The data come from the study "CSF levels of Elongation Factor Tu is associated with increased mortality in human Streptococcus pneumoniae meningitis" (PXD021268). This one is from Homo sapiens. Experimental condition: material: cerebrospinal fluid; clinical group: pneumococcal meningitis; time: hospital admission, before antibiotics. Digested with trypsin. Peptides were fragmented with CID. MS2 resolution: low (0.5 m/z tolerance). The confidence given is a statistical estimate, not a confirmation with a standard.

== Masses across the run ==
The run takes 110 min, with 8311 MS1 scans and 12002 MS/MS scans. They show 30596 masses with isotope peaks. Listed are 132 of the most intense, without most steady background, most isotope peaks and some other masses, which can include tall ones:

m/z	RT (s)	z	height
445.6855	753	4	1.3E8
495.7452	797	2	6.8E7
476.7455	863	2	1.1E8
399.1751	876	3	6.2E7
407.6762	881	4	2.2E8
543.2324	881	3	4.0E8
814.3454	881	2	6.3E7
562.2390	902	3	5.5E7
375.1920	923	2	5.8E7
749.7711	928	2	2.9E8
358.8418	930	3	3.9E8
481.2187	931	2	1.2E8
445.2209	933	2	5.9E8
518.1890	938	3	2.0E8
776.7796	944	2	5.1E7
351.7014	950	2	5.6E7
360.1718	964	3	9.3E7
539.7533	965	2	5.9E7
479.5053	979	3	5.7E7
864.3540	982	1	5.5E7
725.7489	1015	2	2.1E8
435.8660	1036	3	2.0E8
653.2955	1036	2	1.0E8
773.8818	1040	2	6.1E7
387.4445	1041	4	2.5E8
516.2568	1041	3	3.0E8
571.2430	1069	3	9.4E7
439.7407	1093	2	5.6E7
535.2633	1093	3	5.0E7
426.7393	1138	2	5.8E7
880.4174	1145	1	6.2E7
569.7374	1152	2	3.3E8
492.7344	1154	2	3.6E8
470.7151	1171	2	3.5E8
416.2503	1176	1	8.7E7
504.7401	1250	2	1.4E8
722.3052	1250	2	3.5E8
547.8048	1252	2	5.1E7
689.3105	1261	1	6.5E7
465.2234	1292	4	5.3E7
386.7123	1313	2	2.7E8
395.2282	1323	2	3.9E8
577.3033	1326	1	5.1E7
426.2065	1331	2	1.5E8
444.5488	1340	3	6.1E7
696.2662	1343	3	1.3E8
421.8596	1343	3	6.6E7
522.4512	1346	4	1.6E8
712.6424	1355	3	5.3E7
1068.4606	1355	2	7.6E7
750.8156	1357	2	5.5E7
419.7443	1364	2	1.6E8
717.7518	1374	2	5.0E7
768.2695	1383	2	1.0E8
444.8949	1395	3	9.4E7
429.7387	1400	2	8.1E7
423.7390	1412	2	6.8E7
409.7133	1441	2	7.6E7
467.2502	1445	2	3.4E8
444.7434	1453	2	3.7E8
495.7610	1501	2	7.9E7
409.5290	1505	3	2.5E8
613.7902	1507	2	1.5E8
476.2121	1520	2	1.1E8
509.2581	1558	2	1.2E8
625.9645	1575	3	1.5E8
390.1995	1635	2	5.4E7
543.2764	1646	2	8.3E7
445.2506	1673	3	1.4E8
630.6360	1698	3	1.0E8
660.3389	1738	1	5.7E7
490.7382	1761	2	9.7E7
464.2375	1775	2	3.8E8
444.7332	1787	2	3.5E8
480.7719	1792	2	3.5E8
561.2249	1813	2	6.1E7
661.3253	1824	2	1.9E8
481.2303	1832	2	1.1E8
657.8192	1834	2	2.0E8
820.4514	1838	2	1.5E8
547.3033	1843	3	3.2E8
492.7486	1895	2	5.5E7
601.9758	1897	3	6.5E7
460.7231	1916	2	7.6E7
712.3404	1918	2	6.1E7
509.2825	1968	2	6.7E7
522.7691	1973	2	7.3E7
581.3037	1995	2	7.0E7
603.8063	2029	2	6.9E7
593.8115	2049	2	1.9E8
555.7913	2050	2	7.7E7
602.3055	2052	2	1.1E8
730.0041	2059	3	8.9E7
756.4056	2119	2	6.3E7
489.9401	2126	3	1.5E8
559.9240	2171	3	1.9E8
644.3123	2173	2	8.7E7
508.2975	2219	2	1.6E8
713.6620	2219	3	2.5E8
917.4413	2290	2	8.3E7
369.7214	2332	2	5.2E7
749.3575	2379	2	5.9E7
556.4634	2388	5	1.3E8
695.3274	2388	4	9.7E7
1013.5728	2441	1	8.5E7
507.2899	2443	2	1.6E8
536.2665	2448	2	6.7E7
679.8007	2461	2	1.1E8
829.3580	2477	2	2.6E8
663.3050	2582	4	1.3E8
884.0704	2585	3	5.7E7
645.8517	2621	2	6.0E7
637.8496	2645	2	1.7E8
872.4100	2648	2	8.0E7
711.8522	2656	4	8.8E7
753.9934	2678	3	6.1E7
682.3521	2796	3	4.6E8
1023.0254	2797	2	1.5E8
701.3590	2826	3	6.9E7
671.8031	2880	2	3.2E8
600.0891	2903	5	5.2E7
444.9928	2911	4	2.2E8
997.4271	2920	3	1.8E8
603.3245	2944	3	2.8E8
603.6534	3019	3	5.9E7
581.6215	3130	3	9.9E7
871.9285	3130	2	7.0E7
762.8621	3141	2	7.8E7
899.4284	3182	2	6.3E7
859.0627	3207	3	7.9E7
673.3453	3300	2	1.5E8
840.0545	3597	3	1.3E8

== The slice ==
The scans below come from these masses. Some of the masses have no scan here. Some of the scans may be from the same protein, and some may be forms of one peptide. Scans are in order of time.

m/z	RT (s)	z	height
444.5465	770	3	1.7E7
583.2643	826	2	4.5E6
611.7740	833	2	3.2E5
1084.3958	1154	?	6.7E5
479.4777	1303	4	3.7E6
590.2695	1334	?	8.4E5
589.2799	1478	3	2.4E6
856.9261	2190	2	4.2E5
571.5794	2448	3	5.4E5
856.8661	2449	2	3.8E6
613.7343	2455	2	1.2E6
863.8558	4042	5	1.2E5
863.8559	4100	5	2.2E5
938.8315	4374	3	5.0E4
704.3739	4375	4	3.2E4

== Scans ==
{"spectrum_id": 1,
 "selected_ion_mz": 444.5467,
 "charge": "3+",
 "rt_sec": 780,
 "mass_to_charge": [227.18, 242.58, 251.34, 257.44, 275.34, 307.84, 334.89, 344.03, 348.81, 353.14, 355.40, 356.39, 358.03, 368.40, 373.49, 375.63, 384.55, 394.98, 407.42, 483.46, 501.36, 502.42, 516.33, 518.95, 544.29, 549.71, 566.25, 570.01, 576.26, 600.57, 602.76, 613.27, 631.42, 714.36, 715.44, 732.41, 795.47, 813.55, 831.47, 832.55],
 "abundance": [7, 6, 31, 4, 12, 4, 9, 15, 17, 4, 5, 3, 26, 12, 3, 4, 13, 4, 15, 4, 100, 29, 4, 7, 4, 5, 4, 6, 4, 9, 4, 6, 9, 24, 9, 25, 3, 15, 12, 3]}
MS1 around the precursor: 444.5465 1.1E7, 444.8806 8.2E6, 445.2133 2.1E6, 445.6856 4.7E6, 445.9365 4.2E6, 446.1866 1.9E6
Peak identities: 275.34 (y2 +KK), 501.36 (y4 +PE), 251.34 (y4^2+), 600.57 (y5 +V), 394.98 (y7^2+ +ST), 544.29 (b4), 631.42 (b5 +S), 732.41 (b6 +T), 831.47 (b7 +V), 483.46 (y4-18), 714.36 (b6-18), 813.55 (b7-18), 407.42 (b7-18^2+), 516.33 (a4), 358.03 (b6-18^2+ or b2), 502.42 (y4 iso1), 715.44 (b6-18 iso1), 832.55 (b7 iso1)
Proposed sequence: [+57.0215]-HYEGSTVPEKK
Confidence in the match: 0.55
Next best: H[+57.0215]YEGSTVPEKK, probability 0.15
Same sequence; the site is what is uncertain.

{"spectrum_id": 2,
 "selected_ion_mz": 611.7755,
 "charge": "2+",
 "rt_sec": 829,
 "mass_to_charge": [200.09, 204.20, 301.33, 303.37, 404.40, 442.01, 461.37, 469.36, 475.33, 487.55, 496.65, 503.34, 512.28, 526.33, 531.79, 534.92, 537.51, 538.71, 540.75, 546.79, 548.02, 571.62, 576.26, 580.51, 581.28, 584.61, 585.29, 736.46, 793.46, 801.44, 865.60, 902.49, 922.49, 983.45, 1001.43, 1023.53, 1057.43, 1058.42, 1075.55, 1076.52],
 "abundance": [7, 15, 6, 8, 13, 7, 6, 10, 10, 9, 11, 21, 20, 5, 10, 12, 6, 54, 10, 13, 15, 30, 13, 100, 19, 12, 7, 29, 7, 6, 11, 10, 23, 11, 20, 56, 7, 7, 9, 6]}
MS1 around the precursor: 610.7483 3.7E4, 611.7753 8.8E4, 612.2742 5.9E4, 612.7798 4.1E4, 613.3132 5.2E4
Peak identities: 204.20 (y2 +GK), 303.37 (y3 +V), 404.40 (y4 +T), 475.33 (y5 +A), 576.26 (y6 +T), 736.46 (y7 +C[+57.0215]), 865.60 (y8 +E), 922.49 (y9 +G), 1023.53 (y10 +T), 512.28 (y10^2+), 548.02 (y11^2+ +A), 200.09 (b2 +[+57.0215]-AA), 301.33 (b3 +T), 503.34 (y10-18^2+), 469.36 (b5-18), 801.44 (b8-18), 902.49 (b9-18), 1001.43 (b10-18)
Proposed sequence: [+57.0215]-AATGEC[+57.0215]TATVGK
Confidence in the match: 0.70
Next best: none

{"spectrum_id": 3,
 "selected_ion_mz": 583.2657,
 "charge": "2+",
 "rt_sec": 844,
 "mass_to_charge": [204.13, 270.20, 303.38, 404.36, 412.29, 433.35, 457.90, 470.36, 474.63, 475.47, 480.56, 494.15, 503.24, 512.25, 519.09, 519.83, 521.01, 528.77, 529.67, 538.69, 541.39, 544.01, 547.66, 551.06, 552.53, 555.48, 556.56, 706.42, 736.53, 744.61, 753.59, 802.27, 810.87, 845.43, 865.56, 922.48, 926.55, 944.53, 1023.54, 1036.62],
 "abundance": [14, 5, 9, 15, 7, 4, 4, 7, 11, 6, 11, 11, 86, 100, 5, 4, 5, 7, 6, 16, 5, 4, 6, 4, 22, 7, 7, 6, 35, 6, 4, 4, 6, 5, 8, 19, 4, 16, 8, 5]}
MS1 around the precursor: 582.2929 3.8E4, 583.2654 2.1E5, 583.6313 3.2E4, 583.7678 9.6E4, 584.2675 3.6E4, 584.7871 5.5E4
Peak identities: 204.13 (y2 +GK), 303.38 (y3 +V), 404.36 (y4 +T), 736.53 (y7 +C[+57.0215]TA), 865.56 (y8 +E), 433.35 (y8^2+), 922.48 (y9 +G), 1023.54 (y10 +T), 512.25 (y10^2+), 503.24 (y10-18^2+), 412.29 (b5-18), 744.61 (b8-18), 845.43 (b9-18), 944.53 (b10-18)
Proposed sequence: AATGEC[+57.0215]TATVGK
Confidence in the match: 0.99
Next best: none

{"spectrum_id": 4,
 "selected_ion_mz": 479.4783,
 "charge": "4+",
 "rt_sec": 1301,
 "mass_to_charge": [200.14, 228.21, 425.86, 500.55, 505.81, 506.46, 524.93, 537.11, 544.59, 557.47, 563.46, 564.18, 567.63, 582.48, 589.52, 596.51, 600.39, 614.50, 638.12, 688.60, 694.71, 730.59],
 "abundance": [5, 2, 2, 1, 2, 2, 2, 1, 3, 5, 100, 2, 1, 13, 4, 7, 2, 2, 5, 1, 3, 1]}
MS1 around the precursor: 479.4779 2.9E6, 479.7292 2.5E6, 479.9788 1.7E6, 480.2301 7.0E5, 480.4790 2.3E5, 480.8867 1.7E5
Peak identities: 638.12 (y11^2+), 694.71 (y12^2+ +L), 544.59 (y14^3+ +DK), 563.46 (y15^3+ +G), 596.51 (y16^3+ +V), 614.50 (b11^2+)
Proposed sequence: [+57.0215]-AVGDKLPEC[+57.0215]EAVC[+57.0215]GKPK
Confidence in the match: 0.60
Next best: AVGD[+57.0215]KLPEC[+57.0215]EAVC[+57.0215]GKPK, probability 0.05
Same sequence; the site is what is uncertain.

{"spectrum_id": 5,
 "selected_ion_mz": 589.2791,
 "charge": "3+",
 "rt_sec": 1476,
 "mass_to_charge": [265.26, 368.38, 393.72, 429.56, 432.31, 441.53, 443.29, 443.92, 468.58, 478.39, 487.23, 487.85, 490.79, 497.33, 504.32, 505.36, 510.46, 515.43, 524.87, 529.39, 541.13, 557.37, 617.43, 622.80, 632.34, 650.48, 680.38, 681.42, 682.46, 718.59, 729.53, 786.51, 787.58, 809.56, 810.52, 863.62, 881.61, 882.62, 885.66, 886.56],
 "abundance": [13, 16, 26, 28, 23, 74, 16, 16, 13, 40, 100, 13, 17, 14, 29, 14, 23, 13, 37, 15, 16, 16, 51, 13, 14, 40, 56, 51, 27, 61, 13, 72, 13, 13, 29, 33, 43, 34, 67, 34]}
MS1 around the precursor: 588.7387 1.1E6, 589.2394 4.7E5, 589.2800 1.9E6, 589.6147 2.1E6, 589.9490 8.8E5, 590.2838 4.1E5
Peak identities: 504.32 (y4), 617.43 (y5 +L), 718.59 (y6 +T), 881.61 (y7 +Y), 441.53 (y7^2+), 490.79 (y8^2+ +V), 557.37 (b4), 729.53 (b6 +GD), 786.51 (b7 +G), 393.72 (b7^2+), 885.66 (b8 +V), 443.29 (b8^2+), 524.87 (b9^2+ +Y), 810.52 (b14^2+), 529.39 (a4), 787.58 (b7 iso1), 886.56 (b8 iso1)
Proposed sequence: [+57.0215]-LRTEGDGVYTLNNEK
Confidence in the match: 0.60
Next best: LRTE[+57.0215]GDGVYTLNNEK, probability 0.10; LRTEGD[+57.0215]GVYTLNNEK, probability 0.05
Same sequence; the site is what is uncertain.

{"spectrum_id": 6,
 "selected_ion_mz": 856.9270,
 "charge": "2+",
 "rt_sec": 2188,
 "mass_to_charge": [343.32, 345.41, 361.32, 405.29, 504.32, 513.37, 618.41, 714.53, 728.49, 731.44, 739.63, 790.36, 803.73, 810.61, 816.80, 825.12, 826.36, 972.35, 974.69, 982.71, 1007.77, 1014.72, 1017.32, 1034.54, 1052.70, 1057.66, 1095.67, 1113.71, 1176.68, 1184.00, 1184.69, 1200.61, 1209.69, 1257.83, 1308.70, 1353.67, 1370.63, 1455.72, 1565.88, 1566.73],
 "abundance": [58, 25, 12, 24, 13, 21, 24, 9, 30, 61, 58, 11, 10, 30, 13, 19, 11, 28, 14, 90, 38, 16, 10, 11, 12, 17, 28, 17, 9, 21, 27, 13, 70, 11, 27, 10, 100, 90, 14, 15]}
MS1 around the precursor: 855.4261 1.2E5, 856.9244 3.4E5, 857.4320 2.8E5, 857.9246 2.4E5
Peak identities: 343.32 (y3 +PVK), 513.37 (y5 +GI), 739.63 (y7 +PE), 982.71 (y9 +EN), 1095.67 (y10 +I), 1209.69 (y11 +N), 1308.70 (y12 +V), 1455.72 (y13 +M[+15.9949]), 728.49 (y13^2+), 405.29 (b3 +[+57.0215]-TVM[+15.9949]), 504.32 (b4 +V), 618.41 (b5 +N), 731.44 (b6 +I), 974.69 (b8 +EN), 1200.61 (b10 +PE), 1257.83 (b11 +G), 1370.63 (b12 +I), 1566.73 (b14 +PV), 361.32 (y7-18^2+), 714.53 (b6-17), 1353.67 (b12-17)
Proposed sequence: [+57.0215]-TVM[+15.9949]VNIENPEGIPVK
Confidence in the match: 0.70
Next best: none

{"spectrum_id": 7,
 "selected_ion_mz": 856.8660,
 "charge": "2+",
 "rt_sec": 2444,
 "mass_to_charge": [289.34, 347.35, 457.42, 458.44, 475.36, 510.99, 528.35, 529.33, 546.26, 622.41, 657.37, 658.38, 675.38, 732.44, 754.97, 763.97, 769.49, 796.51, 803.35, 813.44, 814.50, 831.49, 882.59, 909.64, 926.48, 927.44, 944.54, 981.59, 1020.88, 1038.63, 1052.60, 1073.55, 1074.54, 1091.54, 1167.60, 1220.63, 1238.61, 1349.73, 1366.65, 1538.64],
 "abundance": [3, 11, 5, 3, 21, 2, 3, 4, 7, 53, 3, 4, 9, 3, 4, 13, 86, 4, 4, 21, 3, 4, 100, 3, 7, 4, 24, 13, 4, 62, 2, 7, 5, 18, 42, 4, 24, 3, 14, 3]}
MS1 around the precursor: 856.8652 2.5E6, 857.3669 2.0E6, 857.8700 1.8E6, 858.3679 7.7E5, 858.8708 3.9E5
Peak identities: 622.41 (y5), 769.49 (y6 +F), 882.59 (y7 +L), 981.59 (y8 +V), 1038.63 (y9 +G), 1167.60 (y10 +E), 763.97 (y13^2+ +C[+57.0215]QA), 546.26 (b5), 675.38 (b6 +E), 732.44 (b7 +G), 831.49 (b8 +V), 944.54 (b9 +L), 1091.54 (b10 +F), 1238.61 (b11 +F), 1538.64 (b14 +QGD), 510.99 (y9-18^2+), 754.97 (y13-18^2+), 528.35 (b5-18), 529.33 (b5-17), 657.37 (b6-18), 658.38 (b6-17), 813.44 (b8-18), 926.48 (b9-18), 1073.55 (b10-18), 803.35 (a8), 347.35 (y3 or b3), 475.36 (y4 or b4), 1366.65 (b12 or y12)
Proposed sequence: GEC[+57.0215]QAEGVLFFQGDR
Confidence in the match: 0.99
Next best: none

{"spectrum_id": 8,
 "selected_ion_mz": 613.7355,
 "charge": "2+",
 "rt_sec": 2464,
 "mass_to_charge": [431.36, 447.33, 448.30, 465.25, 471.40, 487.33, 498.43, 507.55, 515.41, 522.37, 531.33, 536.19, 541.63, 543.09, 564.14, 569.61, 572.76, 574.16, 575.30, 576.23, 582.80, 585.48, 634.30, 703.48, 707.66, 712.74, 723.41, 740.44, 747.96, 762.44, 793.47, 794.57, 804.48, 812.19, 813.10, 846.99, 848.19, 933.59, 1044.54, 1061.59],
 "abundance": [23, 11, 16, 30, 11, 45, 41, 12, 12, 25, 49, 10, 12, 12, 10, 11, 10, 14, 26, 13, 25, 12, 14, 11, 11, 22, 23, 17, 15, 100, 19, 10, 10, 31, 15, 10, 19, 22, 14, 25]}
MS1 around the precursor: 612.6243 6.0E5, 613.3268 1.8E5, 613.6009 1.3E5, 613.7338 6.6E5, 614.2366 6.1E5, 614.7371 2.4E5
Peak identities: 465.25 (y4), 740.44 (y6 +FQ), 487.33 (b3 +YYC[+57.0215]), 634.30 (b4 +F), 762.44 (b5 +Q), 933.59 (b7 +GN), 1061.59 (b8 +Q), 448.30 (y4-17), 723.41 (y6-17), 1044.54 (b8-17)
Proposed sequence: YYC[+57.0215]FQGNQF
Confidence in the match: 0.99
Next best: none

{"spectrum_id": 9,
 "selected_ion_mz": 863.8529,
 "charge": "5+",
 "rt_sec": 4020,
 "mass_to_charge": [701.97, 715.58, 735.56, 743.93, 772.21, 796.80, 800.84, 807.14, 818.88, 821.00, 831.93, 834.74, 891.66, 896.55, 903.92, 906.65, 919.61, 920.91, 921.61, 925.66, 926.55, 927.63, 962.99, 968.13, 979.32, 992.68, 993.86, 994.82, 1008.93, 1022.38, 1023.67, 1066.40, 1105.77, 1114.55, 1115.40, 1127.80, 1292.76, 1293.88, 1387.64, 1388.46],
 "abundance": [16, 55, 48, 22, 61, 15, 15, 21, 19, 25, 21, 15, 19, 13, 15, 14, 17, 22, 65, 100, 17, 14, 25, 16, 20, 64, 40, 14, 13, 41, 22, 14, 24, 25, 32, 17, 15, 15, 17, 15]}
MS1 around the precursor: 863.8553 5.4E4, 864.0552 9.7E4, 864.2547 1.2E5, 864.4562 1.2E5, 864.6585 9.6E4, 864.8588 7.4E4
Peak identities: 735.56 (y7), 834.74 (y8 +V), 921.61 (y9 +S), 992.68 (y10 +A), 1105.77 (y11 +L), 1066.40 (y20^2+), 1387.64 (y26^2+), 1008.93 (y28^3+ +HL), 1292.76 (b12), 715.58 (b13^2+ +H), 772.21 (b14^2+ +L), 920.91 (b17^2+ +PAE), 1022.38 (b28^3+), 993.86 (y10 iso1), 1293.88 (b12 iso1)
Proposed sequence: LLSHC[+57.0215]LLVTLAAHLPAEFTPAVH[+57.0215]ASLDKFLASVSTVLTSK
Confidence in the match: 0.20
Next best: LLSHC[+57.0215]LLVTLAAHLPAEFTPAVHASLD[+57.0215]KFLASVSTVLTSK, probability 0.05
Same sequence; the site is what is uncertain.

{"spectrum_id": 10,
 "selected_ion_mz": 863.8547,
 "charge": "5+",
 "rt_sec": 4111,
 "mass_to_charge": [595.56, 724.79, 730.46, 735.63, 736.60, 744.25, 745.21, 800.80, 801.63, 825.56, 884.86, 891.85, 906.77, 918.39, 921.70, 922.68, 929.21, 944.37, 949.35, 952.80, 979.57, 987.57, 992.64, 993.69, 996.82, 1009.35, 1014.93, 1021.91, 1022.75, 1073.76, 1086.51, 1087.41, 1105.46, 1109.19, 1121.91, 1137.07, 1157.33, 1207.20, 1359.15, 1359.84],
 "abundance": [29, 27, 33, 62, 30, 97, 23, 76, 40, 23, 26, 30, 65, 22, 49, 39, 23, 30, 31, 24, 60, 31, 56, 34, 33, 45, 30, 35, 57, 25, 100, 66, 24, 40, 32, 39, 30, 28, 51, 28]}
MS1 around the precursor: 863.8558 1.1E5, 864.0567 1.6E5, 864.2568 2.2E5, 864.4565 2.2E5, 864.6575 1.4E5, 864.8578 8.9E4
Peak identities: 735.63 (y7), 921.70 (y9 +SV), 992.64 (y10 +A), 952.80 (y18^2+), 1086.51 (y21^2+ +PAV), 724.79 (y21^3+), 1137.07 (y22^2+ +T), 1359.15 (y26^2+), 744.25 (b13^2+), 800.80 (b14^2+ +L), 884.86 (b16^2+ +PA), 949.35 (b17^2+ +E), 1022.75 (b18^2+ +F), 1121.91 (b20^2+ +TP), 1157.33 (b21^2+ +A), 979.57 (b27^3+), 736.60 (y7 iso1)
Proposed sequence: LLSH[+57.0215]C[+57.0215]LLVTLAAHLPAEFTPAVHASLDKFLASVSTVLTSK
Confidence in the match: 0.15
Next best: LLSHC[+57.0215]LLVTLAAH[+57.0215]LPAEFTPAVHASLDKFLASVSTVLTSK, probability 0.10; [+57.0215]-LLSHC[+57.0215]LLVTLAAHLPAEFTPAVHASLDKFLASVSTVLTSK, probability 0.10
Same sequence; the site is what is uncertain.

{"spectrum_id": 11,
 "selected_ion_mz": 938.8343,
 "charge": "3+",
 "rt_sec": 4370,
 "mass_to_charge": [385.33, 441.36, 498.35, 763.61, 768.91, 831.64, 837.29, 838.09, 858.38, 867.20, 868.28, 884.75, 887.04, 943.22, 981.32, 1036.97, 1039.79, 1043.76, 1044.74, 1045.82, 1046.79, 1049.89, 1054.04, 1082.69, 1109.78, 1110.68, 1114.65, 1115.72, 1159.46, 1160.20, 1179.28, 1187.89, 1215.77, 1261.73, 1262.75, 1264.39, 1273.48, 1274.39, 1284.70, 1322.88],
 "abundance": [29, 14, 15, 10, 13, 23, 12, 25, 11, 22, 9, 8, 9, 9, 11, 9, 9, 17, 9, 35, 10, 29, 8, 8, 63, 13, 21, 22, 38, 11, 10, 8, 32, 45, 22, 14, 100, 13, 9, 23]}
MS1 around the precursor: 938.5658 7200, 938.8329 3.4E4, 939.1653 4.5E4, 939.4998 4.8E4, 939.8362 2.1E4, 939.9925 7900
Peak identities: 441.36 (y3 +FFK), 831.64 (y6 +NYI), 1043.76 (y8 +LV), 1114.65 (y9 +A), 1261.73 (y10 +F), 867.20 (y14^2+), 981.32 (y16^2+ +LD), 1045.82 (y17^2+ +E), 1109.78 (y18^2+ +K), 1159.46 (y19^2+ +V), 1215.77 (y20^2+ +L), 1273.48 (y21^2+ +D), 1322.88 (y22^2+ +V), 385.33 (b3 +[+57.0215]-IVD), 498.35 (b4 +L), 1082.69 (b9), 943.22 (b16^2+), 1049.89 (b18^2+ +VN), 1187.89 (b20^2+ +YI), 1264.39 (y21-18^2+), 1044.74 (y8 iso1), 1262.75 (y10 iso1)
Proposed sequence: [+57.0215]-IVDLVKELDRDTVFALVNYIFFK
Confidence in the match: 0.85
Next best: none

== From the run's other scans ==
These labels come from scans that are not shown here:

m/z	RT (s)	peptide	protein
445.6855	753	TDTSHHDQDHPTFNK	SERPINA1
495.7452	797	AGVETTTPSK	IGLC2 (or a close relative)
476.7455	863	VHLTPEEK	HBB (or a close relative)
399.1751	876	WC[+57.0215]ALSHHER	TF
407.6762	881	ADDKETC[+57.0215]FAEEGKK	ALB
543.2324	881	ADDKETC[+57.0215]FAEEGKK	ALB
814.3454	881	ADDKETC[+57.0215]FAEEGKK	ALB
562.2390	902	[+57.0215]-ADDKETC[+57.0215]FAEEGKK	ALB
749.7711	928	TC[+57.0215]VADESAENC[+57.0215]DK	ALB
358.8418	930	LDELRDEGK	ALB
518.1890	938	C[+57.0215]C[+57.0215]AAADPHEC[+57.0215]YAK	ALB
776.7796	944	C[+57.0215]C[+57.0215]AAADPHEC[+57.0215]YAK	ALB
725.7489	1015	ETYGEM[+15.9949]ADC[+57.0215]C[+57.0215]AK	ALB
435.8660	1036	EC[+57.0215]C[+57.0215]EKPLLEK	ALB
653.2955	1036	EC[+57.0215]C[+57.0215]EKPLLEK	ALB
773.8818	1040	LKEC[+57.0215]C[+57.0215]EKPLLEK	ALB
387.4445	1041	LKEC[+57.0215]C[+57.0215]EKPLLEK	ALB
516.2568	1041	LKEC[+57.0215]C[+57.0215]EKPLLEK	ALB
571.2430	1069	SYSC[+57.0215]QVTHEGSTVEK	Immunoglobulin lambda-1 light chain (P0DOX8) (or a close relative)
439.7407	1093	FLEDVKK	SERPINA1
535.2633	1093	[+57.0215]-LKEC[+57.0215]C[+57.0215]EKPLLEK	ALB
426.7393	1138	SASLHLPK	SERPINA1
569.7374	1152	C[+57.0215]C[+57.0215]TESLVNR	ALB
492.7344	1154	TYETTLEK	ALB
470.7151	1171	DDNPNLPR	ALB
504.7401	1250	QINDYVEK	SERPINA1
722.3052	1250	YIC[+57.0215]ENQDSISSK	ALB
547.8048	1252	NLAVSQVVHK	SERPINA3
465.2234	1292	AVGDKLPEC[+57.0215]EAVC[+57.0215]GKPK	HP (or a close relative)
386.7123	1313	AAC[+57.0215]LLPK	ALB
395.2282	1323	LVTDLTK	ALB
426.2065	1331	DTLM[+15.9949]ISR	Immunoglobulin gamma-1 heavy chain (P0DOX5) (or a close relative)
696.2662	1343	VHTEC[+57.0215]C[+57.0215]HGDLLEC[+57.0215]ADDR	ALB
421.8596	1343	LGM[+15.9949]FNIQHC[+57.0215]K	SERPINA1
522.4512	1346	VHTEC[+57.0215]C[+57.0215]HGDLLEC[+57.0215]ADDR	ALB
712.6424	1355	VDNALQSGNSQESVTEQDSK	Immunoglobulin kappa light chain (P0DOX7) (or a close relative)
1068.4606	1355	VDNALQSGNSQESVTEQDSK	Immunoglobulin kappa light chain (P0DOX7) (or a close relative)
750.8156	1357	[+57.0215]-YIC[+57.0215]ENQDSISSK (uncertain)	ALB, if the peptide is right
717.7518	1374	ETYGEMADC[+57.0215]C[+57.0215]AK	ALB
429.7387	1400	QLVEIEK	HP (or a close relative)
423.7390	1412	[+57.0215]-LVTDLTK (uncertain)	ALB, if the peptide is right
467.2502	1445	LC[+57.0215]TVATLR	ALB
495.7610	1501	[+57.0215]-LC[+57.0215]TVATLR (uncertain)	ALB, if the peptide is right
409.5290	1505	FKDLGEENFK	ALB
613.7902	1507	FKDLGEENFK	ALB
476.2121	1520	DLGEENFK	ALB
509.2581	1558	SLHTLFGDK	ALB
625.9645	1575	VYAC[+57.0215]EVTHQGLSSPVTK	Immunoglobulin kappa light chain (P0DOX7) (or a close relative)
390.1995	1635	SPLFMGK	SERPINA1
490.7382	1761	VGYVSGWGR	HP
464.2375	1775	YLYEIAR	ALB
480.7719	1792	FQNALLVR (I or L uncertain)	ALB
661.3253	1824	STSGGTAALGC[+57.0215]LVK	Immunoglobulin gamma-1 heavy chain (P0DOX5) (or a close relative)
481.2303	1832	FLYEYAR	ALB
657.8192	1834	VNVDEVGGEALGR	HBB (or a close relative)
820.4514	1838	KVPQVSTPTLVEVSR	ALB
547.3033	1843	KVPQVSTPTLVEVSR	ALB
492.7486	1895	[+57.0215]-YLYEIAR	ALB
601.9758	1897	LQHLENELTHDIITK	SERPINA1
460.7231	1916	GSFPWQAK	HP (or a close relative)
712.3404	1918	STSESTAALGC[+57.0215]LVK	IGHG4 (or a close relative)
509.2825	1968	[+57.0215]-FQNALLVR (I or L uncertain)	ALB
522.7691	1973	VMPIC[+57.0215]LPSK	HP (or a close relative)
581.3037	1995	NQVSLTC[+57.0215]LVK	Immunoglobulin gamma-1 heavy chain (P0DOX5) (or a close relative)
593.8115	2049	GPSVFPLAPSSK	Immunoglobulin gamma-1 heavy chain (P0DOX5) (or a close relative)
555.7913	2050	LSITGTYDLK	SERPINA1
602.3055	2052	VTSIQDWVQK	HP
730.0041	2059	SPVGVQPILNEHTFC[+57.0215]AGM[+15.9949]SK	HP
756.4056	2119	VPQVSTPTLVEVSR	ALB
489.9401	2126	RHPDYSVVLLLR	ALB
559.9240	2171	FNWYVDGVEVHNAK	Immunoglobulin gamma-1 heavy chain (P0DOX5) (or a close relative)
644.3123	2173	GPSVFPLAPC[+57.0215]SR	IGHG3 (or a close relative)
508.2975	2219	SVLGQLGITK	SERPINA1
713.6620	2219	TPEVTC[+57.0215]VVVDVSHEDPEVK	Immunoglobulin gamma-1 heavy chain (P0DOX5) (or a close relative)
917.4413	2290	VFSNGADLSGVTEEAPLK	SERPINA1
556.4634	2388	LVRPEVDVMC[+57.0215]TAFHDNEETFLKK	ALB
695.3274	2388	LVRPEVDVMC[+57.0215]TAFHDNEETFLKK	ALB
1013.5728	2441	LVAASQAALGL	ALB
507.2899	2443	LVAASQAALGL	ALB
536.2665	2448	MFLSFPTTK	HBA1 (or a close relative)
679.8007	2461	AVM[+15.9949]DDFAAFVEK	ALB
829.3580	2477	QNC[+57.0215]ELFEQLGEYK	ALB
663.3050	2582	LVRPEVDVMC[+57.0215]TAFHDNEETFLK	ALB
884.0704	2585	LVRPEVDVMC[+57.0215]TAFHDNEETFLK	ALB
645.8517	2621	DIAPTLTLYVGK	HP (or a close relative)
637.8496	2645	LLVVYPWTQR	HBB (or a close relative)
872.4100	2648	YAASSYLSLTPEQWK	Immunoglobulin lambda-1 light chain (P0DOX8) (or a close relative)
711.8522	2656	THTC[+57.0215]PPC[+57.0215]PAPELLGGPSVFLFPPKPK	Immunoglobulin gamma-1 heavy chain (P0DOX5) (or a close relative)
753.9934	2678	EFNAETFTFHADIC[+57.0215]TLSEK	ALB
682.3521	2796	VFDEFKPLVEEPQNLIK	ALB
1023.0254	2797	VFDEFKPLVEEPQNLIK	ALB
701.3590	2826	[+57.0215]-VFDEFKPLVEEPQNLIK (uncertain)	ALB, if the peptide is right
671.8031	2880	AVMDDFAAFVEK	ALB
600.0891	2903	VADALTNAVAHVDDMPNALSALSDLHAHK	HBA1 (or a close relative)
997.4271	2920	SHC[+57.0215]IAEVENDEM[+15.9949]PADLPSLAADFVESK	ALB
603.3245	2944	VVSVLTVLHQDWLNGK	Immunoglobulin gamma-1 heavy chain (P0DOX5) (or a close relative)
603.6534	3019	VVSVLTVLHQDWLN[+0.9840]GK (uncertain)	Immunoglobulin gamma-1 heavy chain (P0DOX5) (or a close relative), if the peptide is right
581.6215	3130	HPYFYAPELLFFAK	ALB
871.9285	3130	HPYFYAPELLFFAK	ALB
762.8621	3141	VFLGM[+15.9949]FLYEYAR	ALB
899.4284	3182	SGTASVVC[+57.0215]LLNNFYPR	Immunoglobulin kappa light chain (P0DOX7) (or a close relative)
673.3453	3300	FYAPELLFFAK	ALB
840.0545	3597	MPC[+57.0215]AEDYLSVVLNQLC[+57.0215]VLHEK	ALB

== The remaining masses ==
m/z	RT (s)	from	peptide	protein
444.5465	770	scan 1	[+57.0215]-HYEGSTVPEKK (uncertain)	HP, if the peptide is right
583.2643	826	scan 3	AATGEC[+57.0215]TATVGK	KNG1
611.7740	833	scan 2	[+57.0215]-AATGEC[+57.0215]TATVGK (uncertain)	KNG1, if the peptide is right
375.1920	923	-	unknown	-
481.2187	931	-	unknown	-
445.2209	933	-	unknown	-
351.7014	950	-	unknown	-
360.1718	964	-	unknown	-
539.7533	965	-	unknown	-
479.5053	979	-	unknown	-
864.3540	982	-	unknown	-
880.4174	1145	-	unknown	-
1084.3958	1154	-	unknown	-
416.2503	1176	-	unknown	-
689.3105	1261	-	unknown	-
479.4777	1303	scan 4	[+57.0215]-AVGDKLPEC[+57.0215]EAVC[+57.0215]GKPK (uncertain)	HP (or a close relative), if the peptide is right
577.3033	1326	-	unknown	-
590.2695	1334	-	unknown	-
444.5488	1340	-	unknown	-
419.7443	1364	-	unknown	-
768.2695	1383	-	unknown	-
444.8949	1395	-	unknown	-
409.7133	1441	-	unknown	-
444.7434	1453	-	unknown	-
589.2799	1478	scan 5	[+57.0215]-LRTEGDGVYTLNNEK (uncertain)	HP, if the peptide is right
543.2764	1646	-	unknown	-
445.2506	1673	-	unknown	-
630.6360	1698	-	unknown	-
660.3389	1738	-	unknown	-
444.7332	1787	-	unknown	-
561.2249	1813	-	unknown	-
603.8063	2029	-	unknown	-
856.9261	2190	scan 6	[+57.0215]-TVM[+15.9949]VNIENPEGIPVK (uncertain)	C3, if the peptide is right
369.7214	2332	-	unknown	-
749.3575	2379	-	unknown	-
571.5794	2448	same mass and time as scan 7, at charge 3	GEC[+57.0215]QAEGVLFFQGDR	HPX
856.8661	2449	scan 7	GEC[+57.0215]QAEGVLFFQGDR	HPX
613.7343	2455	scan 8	YYC[+57.0215]FQGNQF	HPX
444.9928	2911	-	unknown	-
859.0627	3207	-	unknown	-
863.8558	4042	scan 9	LLSHC[+57.0215]LLVTLAAHLPAEFTPAVH[+57.0215]ASLDKFLASVSTVLTSK (only a guess)	HBA1 (or a close relative), if the peptide is right
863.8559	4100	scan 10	LLSH[+57.0215]C[+57.0215]LLVTLAAHLPAEFTPAVHASLDKFLASVSTVLTSK (only a guess)	HBA1 (or a close relative), if the peptide is right
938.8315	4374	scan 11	[+57.0215]-IVDLVKELDRDTVFALVNYIFFK	SERPINA1
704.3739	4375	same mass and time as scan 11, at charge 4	[+57.0215]-IVDLVKELDRDTVFALVNYIFFK	SERPINA1

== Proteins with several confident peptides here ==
- Scans 7 and 8: 2 peptides of Hemopexin (HPX, P02790). These scans cover residues 152-166 and 198-206 of its 462 residues.